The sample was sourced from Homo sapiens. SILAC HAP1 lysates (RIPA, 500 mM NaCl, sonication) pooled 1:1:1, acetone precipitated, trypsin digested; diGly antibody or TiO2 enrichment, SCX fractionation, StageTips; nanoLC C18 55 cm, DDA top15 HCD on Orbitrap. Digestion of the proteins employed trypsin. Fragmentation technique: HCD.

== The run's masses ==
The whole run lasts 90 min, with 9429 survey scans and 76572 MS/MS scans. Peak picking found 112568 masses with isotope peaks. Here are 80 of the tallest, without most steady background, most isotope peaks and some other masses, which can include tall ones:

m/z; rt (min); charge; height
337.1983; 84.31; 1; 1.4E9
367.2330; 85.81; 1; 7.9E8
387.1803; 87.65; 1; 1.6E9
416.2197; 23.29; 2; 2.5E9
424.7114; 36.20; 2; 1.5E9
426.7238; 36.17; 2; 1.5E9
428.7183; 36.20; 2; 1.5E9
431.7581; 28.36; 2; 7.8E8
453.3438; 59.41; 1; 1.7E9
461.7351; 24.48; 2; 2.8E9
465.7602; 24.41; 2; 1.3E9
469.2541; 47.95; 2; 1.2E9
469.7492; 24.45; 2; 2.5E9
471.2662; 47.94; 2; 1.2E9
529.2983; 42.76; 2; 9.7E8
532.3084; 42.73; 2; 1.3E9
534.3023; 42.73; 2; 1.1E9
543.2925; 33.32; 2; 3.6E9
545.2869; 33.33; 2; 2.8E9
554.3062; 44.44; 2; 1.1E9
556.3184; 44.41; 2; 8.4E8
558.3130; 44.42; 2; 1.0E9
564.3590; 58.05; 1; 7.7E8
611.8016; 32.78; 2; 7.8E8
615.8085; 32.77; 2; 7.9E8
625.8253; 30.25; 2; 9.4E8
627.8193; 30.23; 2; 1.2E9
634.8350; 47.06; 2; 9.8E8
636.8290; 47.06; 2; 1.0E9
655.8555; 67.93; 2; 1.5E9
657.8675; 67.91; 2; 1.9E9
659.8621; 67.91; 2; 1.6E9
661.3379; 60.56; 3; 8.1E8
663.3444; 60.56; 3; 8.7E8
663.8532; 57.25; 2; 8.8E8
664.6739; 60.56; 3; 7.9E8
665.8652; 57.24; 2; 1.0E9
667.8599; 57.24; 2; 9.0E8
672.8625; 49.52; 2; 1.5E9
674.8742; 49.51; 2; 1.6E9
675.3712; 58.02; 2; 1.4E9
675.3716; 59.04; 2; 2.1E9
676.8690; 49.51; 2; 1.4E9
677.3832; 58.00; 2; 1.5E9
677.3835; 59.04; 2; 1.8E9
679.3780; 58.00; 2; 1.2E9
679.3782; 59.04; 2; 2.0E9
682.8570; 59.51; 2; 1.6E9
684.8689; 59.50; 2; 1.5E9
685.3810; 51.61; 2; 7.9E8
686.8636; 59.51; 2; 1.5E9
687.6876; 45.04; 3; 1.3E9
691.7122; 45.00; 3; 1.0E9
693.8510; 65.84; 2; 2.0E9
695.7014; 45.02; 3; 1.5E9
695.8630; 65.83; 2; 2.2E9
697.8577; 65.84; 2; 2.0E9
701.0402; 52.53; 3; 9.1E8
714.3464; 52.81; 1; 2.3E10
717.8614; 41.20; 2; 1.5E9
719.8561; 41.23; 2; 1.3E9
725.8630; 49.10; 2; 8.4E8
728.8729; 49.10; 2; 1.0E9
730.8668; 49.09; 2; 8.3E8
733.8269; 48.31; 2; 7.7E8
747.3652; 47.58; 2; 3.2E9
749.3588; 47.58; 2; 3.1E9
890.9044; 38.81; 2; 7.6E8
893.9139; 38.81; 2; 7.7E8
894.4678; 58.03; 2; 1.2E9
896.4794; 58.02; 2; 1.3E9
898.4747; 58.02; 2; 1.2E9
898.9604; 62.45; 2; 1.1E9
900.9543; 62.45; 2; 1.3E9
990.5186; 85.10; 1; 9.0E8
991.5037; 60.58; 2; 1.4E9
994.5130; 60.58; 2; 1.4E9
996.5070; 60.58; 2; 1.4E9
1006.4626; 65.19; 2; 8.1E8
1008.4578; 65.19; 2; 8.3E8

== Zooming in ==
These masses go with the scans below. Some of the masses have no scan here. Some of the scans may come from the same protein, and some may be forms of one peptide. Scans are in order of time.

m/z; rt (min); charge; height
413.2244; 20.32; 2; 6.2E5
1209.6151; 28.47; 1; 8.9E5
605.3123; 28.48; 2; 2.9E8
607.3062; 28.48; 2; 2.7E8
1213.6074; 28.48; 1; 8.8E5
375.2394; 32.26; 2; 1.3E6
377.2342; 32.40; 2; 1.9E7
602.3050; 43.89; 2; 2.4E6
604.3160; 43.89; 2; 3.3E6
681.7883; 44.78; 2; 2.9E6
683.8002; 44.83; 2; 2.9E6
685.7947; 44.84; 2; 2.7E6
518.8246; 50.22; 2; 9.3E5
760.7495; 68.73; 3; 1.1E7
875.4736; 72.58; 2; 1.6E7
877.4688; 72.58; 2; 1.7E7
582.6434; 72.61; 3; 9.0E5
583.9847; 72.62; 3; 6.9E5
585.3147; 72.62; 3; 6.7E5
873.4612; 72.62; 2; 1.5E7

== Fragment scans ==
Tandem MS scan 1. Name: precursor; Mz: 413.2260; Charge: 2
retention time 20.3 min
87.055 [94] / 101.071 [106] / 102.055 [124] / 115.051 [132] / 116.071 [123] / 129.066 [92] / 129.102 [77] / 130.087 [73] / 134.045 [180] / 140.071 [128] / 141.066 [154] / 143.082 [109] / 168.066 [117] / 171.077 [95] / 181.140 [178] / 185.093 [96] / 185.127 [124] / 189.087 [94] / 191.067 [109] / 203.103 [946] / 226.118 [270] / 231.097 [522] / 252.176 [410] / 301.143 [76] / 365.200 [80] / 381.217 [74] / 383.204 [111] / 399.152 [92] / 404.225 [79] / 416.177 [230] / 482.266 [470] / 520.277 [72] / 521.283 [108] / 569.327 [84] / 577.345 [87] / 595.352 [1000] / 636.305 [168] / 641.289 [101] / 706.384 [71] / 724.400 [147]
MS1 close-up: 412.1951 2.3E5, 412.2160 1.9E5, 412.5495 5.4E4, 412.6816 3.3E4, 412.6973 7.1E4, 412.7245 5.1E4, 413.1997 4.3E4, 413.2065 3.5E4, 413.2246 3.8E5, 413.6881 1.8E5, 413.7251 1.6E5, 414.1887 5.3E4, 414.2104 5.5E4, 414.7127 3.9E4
Sequence: TELTEAR[Label:13C(6)] (confident, 99%)
Protein: ALX homeobox protein 1 (ALX1, Q15699)
Fragment matches: y1+ (181.140) | y2+ (252.176) | y3+ (381.217) | y4+ (482.266) | y5+ (595.352) | y6+ (724.400) | b2+ (231.097) | y5-H2O+ (577.345) | y6-H2O+ (706.384) | a2+ (203.103) | prec-H2O++ (404.225) | imm(E) (102.055)

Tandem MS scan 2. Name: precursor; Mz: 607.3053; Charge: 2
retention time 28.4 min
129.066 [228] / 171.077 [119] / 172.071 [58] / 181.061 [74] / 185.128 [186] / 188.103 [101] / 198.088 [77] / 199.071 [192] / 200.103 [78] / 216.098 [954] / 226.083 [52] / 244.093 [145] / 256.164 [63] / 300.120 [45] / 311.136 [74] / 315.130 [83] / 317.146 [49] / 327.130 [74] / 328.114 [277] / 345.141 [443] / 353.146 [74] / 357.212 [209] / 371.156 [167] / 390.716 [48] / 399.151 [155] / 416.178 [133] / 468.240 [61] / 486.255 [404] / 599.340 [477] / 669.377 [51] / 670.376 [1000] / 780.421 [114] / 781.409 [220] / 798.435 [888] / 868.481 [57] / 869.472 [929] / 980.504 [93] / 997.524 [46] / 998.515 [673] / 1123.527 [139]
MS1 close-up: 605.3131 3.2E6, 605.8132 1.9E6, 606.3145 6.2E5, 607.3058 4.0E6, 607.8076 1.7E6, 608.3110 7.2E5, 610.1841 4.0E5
Sequence: TNEAQAIETAR[Label:13C(6)15N(4)] (confident, 99%)
Protein: Ubiquitin-conjugating enzyme E2 N (UBE2N, P61088) (or a close relative)
Fragment matches: y1+ (185.128) | y2+ (256.164) | y3+ (357.212) | y4+ (486.255) | y5+ (599.340) | y6+ (670.376) | y7+ (798.435) | y8+ (869.472) | y9+ (998.515) | b2+ (216.098) | b3+ (345.141) | b4+ (416.178) | y4-H2O+ (468.240) | y7-H2O+ (780.421) | y7-NH3+ (781.409) | y7-H2O++ (390.716) | y9-H2O+ (980.504) | b2-H2O+ (198.088) | b2-NH3+ (199.071) | b3-H2O+ (327.130) | b3-NH3+ (328.114) | b4-NH3+ (399.151) | a2+ (188.103) | a3+ (317.146) | internal-AQ (200.103) | internal-NE-H2O (226.083) | internal-NE (244.093) | internal-NEA (315.130)

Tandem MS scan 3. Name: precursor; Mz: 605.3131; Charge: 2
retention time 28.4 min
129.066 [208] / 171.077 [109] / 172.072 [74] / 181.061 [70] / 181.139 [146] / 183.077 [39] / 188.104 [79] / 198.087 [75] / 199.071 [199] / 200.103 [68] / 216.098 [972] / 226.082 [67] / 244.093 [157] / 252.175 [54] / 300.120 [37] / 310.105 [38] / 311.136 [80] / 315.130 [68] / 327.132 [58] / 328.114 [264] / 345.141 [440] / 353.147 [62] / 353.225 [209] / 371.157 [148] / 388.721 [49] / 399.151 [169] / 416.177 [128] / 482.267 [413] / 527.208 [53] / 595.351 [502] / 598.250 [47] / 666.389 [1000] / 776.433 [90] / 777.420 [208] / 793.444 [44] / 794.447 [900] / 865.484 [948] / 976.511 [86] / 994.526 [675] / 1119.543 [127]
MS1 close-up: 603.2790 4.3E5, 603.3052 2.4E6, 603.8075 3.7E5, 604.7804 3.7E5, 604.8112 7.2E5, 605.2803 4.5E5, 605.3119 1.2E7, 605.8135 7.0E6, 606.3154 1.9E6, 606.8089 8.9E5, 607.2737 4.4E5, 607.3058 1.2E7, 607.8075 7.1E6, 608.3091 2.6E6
Against scan 2, this peptide measures about 3.98 Da lighter. The peaks in common include that scan's b2+, b3+ and b4+. Moved by the same mass: that scan's y1+ to 181.139, y2+ to 252.175, y3+ to 353.225, y4+ to 482.267, y5+ to 595.351.
Sequence: TNEAQAIETAR[Label:13C(6)] (confident, 99%)
Protein: Ubiquitin-conjugating enzyme E2 N (UBE2N, P61088) (or a close relative)
Fragment matches: y1+ (181.139) | y2+ (252.175) | y3+ (353.225) | y4+ (482.267) | y5+ (595.351) | y6+ (666.389) | y7+ (794.447) | y8+ (865.484) | y9+ (994.526) | b2+ (216.098) | b3+ (345.141) | b4+ (416.177) | y7-H2O+ (776.433) | y7-NH3+ (777.420) | y7-H2O++ (388.721) | y9-H2O+ (976.511) | b2-H2O+ (198.087) | b2-NH3+ (199.071) | b3-H2O+ (327.132) | b3-NH3+ (328.114) | b4-NH3+ (399.151) | b5-NH3+ (527.208) | b6-NH3+ (598.250) | a2+ (188.104) | internal-AQ (200.103) | internal-NE-H2O (226.082) | internal-NE (244.093) | internal-NEA (315.130)

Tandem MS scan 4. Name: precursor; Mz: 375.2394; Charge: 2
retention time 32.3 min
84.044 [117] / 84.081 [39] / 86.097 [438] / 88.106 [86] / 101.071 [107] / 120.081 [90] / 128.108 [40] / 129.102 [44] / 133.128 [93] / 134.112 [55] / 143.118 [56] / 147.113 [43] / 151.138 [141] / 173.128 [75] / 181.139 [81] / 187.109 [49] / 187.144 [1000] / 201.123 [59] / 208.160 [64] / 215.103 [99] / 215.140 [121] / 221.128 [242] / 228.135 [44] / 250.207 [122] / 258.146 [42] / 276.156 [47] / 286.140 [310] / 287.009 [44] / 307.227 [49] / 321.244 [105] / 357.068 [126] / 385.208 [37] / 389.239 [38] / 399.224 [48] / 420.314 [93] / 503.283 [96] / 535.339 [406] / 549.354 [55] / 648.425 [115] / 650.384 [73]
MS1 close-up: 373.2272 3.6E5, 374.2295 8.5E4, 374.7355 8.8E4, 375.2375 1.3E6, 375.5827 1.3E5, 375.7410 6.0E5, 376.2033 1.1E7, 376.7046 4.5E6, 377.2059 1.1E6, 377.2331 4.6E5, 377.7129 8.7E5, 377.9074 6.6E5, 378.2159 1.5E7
Sequence: TLDVAVK[Label:2H(4)] (confident, 99%)
Protein: Extended synaptotagmin-2 (ESYT2, A0FGR8)
Fragment matches: y1+ (151.138) | y2+ (250.207) | y3+ (321.244) | y4+ (420.314) | y5+ (535.339) | y6+ (648.425) | b2+ (215.140) | y1-H2O+ (133.128) | y1-NH3+ (134.112) | a2+ (187.144) | internal-DV-CO (187.109) | internal-DV (215.103) | internal-DVA (286.140) | internal-DVAV (385.208) | internal-LDVA (399.224) | imm(L/I) (86.097)

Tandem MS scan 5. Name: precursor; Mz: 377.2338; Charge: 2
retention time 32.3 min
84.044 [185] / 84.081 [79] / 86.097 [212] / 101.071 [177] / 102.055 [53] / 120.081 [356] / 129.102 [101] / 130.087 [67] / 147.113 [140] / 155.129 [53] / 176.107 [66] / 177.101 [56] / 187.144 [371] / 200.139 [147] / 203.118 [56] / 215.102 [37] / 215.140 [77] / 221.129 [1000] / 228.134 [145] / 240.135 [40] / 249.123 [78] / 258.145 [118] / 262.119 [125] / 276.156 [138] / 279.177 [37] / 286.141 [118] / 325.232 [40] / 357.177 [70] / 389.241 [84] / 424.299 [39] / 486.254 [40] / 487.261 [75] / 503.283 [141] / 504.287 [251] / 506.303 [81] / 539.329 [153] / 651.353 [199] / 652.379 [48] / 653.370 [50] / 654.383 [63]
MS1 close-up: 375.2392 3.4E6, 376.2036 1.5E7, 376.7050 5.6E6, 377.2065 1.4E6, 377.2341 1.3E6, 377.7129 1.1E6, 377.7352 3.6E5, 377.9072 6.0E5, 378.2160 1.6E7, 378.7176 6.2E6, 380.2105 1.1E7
Relative to scan 4, the neutral mass is about 3.99 Da heavier. The peaks in common include scan 4's b2+. Moved by the same mass: scan 4's y1+ to 155.129, y3+ to 325.232, y4+ to 424.299, y5+ to 539.329.
Sequence: TLDVAVK[Label:13C(6)15N(2)] (tentative, 60%)
Protein: Extended synaptotagmin-2 (ESYT2, A0FGR8), if the peptide is right
Fragment matches: y1+ (155.129) | y3+ (325.232) | y4+ (424.299) | y5+ (539.329) | b2+ (215.140) | a2+ (187.144) | imm(L/I) (86.097)

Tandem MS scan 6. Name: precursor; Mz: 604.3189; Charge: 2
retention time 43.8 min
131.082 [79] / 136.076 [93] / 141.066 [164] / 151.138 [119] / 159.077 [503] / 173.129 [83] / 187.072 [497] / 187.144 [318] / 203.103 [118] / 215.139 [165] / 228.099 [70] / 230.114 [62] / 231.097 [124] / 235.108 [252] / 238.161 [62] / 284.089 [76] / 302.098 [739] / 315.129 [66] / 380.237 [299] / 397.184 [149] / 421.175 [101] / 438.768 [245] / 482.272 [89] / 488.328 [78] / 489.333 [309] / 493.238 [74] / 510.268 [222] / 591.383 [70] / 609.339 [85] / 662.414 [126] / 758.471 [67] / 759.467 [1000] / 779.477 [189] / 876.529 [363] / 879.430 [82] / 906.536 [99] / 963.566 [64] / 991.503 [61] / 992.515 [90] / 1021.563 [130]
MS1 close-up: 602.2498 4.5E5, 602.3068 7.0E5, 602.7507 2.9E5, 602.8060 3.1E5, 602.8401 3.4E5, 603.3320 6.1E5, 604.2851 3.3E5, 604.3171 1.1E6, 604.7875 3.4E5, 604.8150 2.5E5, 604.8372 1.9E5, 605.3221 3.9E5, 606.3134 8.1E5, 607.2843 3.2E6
Sequence: GEDFPANNIVK[Label:2H(4)] (confident, 99%)
Protein: Translocon-associated protein subunit alpha (SSR1, P43307)
Fragment matches: y1+ (151.138) | y5+ (591.383) | y6+ (662.414) | y7+ (759.467) | y7++ (380.237) | y8+ (906.536) | y9+ (1021.563) | b2+ (187.072) | b3+ (302.098) | b3-H2O+ (284.089) | a2+ (159.077) | internal-PANN (397.184) | internal-PANNI (510.268) | internal-PANNIV (609.339)

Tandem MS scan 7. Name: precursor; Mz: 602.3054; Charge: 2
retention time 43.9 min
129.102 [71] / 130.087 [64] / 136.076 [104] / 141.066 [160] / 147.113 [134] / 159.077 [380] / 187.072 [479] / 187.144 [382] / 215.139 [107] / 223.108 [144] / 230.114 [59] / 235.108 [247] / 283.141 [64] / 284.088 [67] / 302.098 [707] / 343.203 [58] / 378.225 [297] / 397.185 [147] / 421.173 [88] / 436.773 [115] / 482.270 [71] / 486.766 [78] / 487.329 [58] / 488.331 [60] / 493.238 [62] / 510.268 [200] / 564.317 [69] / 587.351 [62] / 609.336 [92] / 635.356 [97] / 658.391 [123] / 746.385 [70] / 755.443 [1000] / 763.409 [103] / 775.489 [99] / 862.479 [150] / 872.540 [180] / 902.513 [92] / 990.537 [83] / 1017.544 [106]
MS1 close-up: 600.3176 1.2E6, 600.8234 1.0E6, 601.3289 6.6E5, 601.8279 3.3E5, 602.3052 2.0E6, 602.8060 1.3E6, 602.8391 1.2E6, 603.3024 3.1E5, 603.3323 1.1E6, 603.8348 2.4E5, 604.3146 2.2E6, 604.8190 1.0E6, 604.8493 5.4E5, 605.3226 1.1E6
Relative to scan 6, this peptide measures about 4.03 Da lighter. Recurring here: that scan's b2+ and b3+. Shifted by that mass, divided by the ion's charge: that scan's y1+ to 147.113, y5+ to 587.351, y6+ to 658.391, y7+ to 755.443, y7++ to 378.225.
Sequence: GEDFPANNIVK (confident, 99%)
Protein: Translocon-associated protein subunit alpha (SSR1, P43307)
Fragment matches: y1+ (147.113) | y5+ (587.351) | y6+ (658.391) | y7+ (755.443) | y7++ (378.225) | y8+ (902.513) | y9+ (1017.544) | b2+ (187.072) | b3+ (302.098) | y1-H2O+ (129.102) | y1-NH3+ (130.087) | b3-H2O+ (284.088) | a2+ (159.077) | internal-PAN (283.141) | internal-PANN (397.185) | internal-PANNI (510.268) | internal-PANNIV (609.336)
Likely co-fragmented peptide: TLQVQAAQFAK [z=2] - b2+ (215.139) | y5+ (564.317) | y6+ (635.356) | y7+ (763.409) | y8+ (862.479) | y9+ (990.537)

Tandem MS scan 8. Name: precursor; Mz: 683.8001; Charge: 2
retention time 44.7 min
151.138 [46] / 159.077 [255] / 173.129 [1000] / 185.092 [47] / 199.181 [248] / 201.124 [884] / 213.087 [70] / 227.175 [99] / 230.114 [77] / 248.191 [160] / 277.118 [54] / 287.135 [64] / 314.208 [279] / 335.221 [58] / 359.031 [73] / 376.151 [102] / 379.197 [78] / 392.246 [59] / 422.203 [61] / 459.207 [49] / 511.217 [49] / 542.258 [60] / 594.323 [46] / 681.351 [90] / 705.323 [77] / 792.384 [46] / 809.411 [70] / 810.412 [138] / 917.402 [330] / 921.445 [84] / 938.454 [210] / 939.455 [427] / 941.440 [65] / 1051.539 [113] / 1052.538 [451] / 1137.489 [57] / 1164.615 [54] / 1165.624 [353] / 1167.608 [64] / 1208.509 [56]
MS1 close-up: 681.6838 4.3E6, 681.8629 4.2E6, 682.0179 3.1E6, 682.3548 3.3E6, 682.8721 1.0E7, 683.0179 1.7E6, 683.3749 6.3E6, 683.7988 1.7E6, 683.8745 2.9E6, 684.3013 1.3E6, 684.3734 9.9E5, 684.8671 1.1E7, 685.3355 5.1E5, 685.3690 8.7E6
Sequence: SAAGYPDYYC[+125.0477]K[+4.0251] (fairly confident, 90%)
Protein: Chromodomain-helicase-DNA-binding protein 1 (CHD1, O14646)
Fragment matches: y1+ (151.138) | y2+ (379.197) | y3+ (542.258) | y4+ (705.323) | y6+ (917.402) | y6++ (459.207) | y8+ (1137.489) | b2+ (159.077) | b3+ (230.114) | b4+ (287.135)

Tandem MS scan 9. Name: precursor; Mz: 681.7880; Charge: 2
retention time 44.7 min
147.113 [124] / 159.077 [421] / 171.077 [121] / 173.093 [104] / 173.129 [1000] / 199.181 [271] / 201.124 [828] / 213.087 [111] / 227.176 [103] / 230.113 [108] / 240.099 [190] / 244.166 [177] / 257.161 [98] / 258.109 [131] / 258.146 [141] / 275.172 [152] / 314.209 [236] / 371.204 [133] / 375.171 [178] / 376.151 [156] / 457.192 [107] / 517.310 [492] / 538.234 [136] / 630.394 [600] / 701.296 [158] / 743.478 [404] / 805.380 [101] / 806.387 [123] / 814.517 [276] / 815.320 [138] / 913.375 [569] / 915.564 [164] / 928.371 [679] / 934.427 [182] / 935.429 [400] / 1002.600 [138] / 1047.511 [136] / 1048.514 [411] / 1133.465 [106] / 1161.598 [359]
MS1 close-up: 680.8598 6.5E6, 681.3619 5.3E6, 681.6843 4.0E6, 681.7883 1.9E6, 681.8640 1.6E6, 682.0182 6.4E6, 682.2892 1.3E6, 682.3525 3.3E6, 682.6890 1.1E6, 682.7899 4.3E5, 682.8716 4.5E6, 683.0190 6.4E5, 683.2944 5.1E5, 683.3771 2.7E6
Against scan 8, this peptide measures about 4.02 Da lighter. Shared peaks include that scan's b2+ and b3+. Shifted by that mass: that scan's y1+ to 147.113, y2+ to 375.171, y3+ to 538.234, y4+ to 701.296, y6+ to 913.375.
Sequence: SAAGYPDYYC[+125.0477]K (fairly confident, 90%)
Protein: Chromodomain-helicase-DNA-binding protein 1 (CHD1, O14646)
Fragment matches: y1+ (147.113) | y2+ (375.171) | y3+ (538.234) | y4+ (701.296) | y6+ (913.375) | y6++ (457.192) | y8+ (1133.465) | b2+ (159.077) | b3+ (230.113)

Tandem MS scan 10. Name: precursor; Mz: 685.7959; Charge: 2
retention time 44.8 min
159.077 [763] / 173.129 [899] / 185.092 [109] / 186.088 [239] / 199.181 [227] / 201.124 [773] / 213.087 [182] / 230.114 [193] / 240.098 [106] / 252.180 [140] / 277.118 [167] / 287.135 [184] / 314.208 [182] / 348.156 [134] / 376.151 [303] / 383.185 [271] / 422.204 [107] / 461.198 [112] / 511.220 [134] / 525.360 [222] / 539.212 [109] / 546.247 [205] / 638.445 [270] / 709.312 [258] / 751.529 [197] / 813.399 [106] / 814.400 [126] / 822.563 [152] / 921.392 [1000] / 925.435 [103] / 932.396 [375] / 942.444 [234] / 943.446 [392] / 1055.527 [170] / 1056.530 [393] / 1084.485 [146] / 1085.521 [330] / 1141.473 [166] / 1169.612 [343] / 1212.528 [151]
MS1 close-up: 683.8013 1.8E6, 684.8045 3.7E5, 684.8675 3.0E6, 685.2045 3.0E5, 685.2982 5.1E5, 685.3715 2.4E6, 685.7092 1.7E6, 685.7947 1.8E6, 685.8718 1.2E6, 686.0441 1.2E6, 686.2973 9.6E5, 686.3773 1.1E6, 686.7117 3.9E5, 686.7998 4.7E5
Relative to scan 9, the neutral mass is about 8.02 Da heavier. Recurring here: scan 9's b2+ and b3+. Shifted by that mass, divided by the ion's charge: scan 9's y2+ to 383.185, y3+ to 546.247, y4+ to 709.312, y6+ to 921.392, y6++ to 461.198.
Sequence: SAAGYPDYYC[+125.0477]K[+8.0142] (fairly confident, 90%)
Protein: Chromodomain-helicase-DNA-binding protein 1 (CHD1, O14646)
Fragment matches: y2+ (383.185) | y3+ (546.247) | y4+ (709.312) | y6+ (921.392) | y6++ (461.198) | y8+ (1141.473) | b2+ (159.077) | b3+ (230.114) | b4+ (287.135) | internal-YPD (376.151) | internal-YPDY (539.212)

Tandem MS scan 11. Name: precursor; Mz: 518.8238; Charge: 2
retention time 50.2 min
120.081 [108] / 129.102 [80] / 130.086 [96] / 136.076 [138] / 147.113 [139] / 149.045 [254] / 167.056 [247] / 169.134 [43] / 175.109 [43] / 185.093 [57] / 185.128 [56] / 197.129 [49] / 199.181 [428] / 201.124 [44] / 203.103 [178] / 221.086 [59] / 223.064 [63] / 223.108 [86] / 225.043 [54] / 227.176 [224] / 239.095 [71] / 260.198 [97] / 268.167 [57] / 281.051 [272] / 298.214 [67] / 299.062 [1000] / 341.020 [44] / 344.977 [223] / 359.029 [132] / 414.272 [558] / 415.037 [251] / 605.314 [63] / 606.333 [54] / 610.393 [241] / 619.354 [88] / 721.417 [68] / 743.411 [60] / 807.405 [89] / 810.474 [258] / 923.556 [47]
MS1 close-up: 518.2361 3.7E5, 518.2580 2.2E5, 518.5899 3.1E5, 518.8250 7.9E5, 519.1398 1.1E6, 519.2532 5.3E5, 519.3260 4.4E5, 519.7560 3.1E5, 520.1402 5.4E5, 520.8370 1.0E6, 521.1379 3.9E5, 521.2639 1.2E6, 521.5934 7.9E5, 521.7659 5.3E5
Sequence: LLAEPVPGIK (confident, 99%)
Protein: Ubiquitin-conjugating enzyme E2 N (UBE2N, P61088) (or a close relative)
Fragment matches: y1+ (147.113) | y2+ (260.198) | y4+ (414.272) | y6+ (610.393) | y8+ (810.474) | y9+ (923.556) | b2+ (227.176) | b3+ (298.214) | y1-H2O+ (129.102) | y1-NH3+ (130.086) | a2+ (199.181) | internal-PGI (268.167)

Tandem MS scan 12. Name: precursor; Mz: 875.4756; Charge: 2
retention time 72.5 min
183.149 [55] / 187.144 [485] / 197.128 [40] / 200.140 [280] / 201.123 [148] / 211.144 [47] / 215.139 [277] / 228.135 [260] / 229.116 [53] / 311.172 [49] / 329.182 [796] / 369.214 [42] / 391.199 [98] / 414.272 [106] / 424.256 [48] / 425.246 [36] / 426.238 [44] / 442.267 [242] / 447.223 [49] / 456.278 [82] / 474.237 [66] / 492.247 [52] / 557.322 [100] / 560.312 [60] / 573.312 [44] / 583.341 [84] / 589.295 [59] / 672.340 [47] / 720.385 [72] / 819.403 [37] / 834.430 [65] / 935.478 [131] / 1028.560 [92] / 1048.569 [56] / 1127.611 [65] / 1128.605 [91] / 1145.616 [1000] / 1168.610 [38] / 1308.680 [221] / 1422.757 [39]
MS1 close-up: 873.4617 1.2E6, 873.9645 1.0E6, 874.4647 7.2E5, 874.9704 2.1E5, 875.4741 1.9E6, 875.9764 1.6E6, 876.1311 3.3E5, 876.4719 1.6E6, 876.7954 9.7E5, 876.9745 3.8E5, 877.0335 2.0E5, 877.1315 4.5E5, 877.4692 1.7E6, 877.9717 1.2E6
Sequence: TINLYPLTNYTFGTK[Label:2H(4)] (confident, 99%)
Protein: Cleavage and polyadenylation specificity factor subunit 5 (NUDT21, O43809)
Fragment matches: y4+ (456.278) | y5+ (557.322) | y6+ (720.385) | y7+ (834.430) | y8+ (935.478) | y9+ (1048.569) | y10+ (1145.616) | y10++ (573.312) | y11+ (1308.680) | b2+ (215.139) | b3+ (329.182) | b4+ (442.267) | y10-H2O+ (1127.611) | b2-H2O+ (197.128) | b3-H2O+ (311.172) | b4-H2O+ (424.256) | a2+ (187.144) | a4+ (414.272) | internal-PL-CO (183.149) | internal-IN-CO (200.140) | internal-PL (211.144) | internal-IN (228.135) | internal-NLY (391.199) | internal-PLTN (426.238) | internal-LTNY (492.247) | internal-PLTNY (589.295) | y10-H2O+ iso1 (1128.605)

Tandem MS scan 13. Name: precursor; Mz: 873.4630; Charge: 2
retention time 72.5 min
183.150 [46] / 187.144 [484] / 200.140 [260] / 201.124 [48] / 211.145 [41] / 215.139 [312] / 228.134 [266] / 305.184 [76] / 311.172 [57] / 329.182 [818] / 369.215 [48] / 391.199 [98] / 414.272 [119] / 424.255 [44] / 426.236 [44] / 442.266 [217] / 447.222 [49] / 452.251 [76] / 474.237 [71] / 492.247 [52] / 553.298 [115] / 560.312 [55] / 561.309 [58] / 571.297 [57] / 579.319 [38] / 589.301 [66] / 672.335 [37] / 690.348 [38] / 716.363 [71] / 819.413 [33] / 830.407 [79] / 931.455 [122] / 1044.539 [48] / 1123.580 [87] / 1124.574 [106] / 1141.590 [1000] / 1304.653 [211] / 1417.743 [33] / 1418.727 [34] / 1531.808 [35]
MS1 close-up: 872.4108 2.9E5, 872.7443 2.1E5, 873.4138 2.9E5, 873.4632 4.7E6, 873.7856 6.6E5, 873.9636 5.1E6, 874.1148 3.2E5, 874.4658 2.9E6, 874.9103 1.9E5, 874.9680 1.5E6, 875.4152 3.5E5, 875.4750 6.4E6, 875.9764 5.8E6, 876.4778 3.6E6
Relative to scan 12, this peptide measures about 4.03 Da lighter. Shared peaks include that scan's b2+, b3+ and b4+. Moved by the same mass: that scan's y4+ to 452.251, y5+ to 553.298, y6+ to 716.363, y7+ to 830.407, y8+ to 931.455.
Sequence: TINLYPLTNYTFGTK (confident, 99%)
Protein: Cleavage and polyadenylation specificity factor subunit 5 (NUDT21, O43809)
Fragment matches: y3+ (305.184) | y4+ (452.251) | y5+ (553.298) | y6+ (716.363) | y7+ (830.407) | y8+ (931.455) | y9+ (1044.539) | y10+ (1141.590) | y10++ (571.297) | y11+ (1304.653) | y12+ (1417.743) | b2+ (215.139) | b3+ (329.182) | b4+ (442.266) | y10-H2O+ (1123.580) | y10-NH3+ (1124.574) | b3-H2O+ (311.172) | b4-H2O+ (424.255) | a2+ (187.144) | a4+ (414.272) | internal-PL-CO (183.150) | internal-IN-CO (200.140) | internal-PL (211.145) | internal-IN (228.134) | internal-NLY (391.199) | internal-PLTN (426.236) | internal-LTNY (492.247) | internal-PLTNY (589.301) | internal-PLTNYT (690.348)

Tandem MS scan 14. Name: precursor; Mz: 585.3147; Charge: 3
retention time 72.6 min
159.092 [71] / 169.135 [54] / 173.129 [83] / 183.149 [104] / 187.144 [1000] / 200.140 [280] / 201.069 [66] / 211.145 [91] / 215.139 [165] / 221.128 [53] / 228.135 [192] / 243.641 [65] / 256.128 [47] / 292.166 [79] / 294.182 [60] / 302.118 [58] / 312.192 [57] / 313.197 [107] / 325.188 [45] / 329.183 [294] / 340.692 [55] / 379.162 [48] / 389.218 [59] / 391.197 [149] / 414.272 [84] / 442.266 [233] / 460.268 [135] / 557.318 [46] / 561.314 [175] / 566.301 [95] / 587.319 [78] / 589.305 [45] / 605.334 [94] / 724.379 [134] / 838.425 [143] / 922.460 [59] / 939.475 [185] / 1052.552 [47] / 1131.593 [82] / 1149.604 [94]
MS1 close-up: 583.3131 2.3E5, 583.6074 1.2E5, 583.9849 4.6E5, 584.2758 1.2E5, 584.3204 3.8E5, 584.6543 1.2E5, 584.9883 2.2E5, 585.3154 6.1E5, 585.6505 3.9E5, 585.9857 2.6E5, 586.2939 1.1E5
Against scan 13, the neutral mass is about 8.01 Da heavier. The peaks in common include scan 13's b2+, b3+ and b4+. Shifted by that mass: that scan's y3+ to 313.197, y4+ to 460.268, y5+ to 561.314, y6+ to 724.379, y7+ to 838.425.
Sequence: TINLYPLTNYTFGTK[Label:13C(6)15N(2)] (confident, 99%)
Protein: Cleavage and polyadenylation specificity factor subunit 5 (NUDT21, O43809)
Fragment matches: y3+ (313.197) | y4+ (460.268) | y5+ (561.314) | y6+ (724.379) | y7+ (838.425) | y8+ (939.475) | y9+ (1052.552) | y10+ (1149.604) | b2+ (215.139) | b3+ (329.183) | b4+ (442.266) | b5+ (605.334) | y10-H2O+ (1131.593) | y10-H2O++ (566.301) | b5-H2O+ (587.319) | a2+ (187.144) | a4+ (414.272) | internal-PL-CO (183.149) | internal-IN-CO (200.140) | internal-PL (211.145) | internal-IN (228.135) | internal-PLT-H2O (294.182) | internal-PLT (312.192) | internal-TNY (379.162) | internal-NLY (391.197)

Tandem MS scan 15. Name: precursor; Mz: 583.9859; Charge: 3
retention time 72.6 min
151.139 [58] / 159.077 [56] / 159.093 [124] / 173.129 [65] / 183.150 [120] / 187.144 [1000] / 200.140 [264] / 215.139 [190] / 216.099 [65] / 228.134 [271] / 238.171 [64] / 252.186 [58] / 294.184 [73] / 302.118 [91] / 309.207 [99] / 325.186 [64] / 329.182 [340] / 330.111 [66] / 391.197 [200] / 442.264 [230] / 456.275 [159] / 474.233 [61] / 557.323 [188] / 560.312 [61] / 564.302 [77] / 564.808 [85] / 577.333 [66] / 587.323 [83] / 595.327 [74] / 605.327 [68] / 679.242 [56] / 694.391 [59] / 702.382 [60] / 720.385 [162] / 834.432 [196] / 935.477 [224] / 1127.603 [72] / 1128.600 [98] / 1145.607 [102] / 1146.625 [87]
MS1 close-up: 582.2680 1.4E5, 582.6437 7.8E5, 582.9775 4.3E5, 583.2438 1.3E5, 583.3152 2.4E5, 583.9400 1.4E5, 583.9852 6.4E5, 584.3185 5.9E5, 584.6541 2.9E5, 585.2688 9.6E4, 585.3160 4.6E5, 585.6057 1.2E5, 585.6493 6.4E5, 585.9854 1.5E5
The same neutral mass as scan 12, in a different charge state and at about the same time. Recurring here: scan 12's b3+, b4+, y4+, y5+, y6+, y7+, y8+ and y10+.
Sequence: TINLYPLTNYTFGTK[Label:2H(4)] (confident, 99%)
Protein: Cleavage and polyadenylation specificity factor subunit 5 (NUDT21, O43809)
Fragment matches: y1+ (151.139) | y2+ (252.186) | y3+ (309.207) | y4+ (456.275) | y5+ (557.323) | y6+ (720.385) | y7+ (834.432) | y8+ (935.477) | y10+ (1145.607) | b2+ (215.139) | b3+ (329.182) | b4+ (442.264) | b5+ (605.327) | b6+ (702.382) | y10-H2O+ (1127.603) | y10-NH3+ (1128.600) | y10-H2O++ (564.302) | b5-H2O+ (587.323) | a2+ (187.144) | a5+ (577.333) | internal-GT (159.077) | internal-IN-CO (200.140) | internal-TN (216.099) | internal-IN (228.134) | internal-NLY (391.197) | y10-H2O++ iso1 (564.808)

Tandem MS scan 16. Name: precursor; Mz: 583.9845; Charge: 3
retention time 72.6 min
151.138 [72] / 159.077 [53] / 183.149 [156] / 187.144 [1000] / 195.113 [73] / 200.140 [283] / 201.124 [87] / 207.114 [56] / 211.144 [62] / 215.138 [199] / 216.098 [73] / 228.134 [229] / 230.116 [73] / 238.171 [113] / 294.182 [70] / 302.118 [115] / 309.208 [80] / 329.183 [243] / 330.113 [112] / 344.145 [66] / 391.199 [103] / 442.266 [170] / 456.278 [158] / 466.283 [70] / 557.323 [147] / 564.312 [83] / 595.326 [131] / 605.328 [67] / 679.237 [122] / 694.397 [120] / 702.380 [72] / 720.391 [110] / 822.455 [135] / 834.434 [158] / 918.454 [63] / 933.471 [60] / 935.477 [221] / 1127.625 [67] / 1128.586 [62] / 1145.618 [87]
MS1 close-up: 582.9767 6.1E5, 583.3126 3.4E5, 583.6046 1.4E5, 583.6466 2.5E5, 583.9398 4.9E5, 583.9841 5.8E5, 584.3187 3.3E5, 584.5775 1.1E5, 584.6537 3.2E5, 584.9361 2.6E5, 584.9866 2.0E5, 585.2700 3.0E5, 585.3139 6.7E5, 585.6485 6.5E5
The same precursor as scan 15 and at about the same time. Recurring here: that scan's y1+, y3+, y4+, y5+, y6+, y7+, y8+ and y10+.
Sequence: TINLYPLTNYTFGTK[Label:2H(4)] (confident, 99%)
Protein: Cleavage and polyadenylation specificity factor subunit 5 (NUDT21, O43809)
Fragment matches: y1+ (151.138) | y3+ (309.208) | y4+ (456.278) | y5+ (557.323) | y6+ (720.391) | y7+ (834.434) | y8+ (935.477) | y10+ (1145.618) | b2+ (215.138) | b3+ (329.183) | b4+ (442.266) | b5+ (605.328) | b6+ (702.380) | y8-NH3+ (918.454) | y10-H2O+ (1127.625) | y10-NH3+ (1128.586) | y10-H2O++ (564.312) | a2+ (187.144) | internal-GT (159.077) | internal-PL-CO (183.149) | internal-IN-CO (200.140) | internal-PL (211.144) | internal-TN (216.098) | internal-IN (228.134) | internal-NLY (391.199)

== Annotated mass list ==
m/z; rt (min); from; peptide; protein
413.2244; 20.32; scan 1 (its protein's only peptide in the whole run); TELTEAR[Label:13C(6)]; ALX1 (rests on one peptide)
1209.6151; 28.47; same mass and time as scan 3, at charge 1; TNEAQAIETAR[Label:13C(6)]; UBE2N (or a close relative)
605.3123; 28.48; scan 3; TNEAQAIETAR[Label:13C(6)]; UBE2N (or a close relative)
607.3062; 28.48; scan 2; TNEAQAIETAR[Label:13C(6)15N(4)]; UBE2N (or a close relative)
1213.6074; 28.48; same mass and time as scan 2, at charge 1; TNEAQAIETAR[Label:13C(6)15N(4)]; UBE2N (or a close relative)
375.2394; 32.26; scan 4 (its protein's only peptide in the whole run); TLDVAVK[Label:2H(4)]; ESYT2 (rests on one peptide)
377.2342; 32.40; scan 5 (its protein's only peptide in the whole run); TLDVAVK[Label:13C(6)15N(2)] (uncertain); ESYT2, if the peptide is right (rests on one peptide)
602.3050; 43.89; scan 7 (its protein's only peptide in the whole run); GEDFPANNIVK; SSR1 (rests on one peptide)
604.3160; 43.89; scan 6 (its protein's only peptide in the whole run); GEDFPANNIVK[Label:2H(4)]; SSR1 (rests on one peptide)
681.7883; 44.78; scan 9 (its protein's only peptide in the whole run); SAAGYPDYYC[+125.0477]K; CHD1 (rests on one peptide)
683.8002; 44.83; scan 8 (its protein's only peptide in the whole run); SAAGYPDYYC[+125.0477]K[+4.0251]; CHD1 (rests on one peptide)
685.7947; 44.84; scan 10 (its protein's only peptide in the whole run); SAAGYPDYYC[+125.0477]K[+8.0142]; CHD1 (rests on one peptide)
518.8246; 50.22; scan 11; LLAEPVPGIK; UBE2N (or a close relative)
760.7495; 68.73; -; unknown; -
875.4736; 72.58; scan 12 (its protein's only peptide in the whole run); TINLYPLTNYTFGTK[Label:2H(4)]; NUDT21 (rests on one peptide)
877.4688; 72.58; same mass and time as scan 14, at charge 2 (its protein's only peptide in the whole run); TINLYPLTNYTFGTK[Label:13C(6)15N(2)]; NUDT21 (rests on one peptide)
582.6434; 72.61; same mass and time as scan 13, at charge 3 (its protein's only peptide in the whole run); TINLYPLTNYTFGTK; NUDT21 (rests on one peptide)
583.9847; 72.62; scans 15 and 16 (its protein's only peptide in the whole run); TINLYPLTNYTFGTK[Label:2H(4)]; NUDT21 (rests on one peptide)
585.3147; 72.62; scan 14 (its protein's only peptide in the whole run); TINLYPLTNYTFGTK[Label:13C(6)15N(2)]; NUDT21 (rests on one peptide)
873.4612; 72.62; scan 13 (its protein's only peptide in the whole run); TINLYPLTNYTFGTK; NUDT21 (rests on one peptide)

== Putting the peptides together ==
- Scans 2, 3 and 11: 2 peptides of Ubiquitin-conjugating enzyme E2 N (UBE2N, P61088). These scans cover residues 15-24 and 131-141 of its 152 residues. Each could also come from a close relative.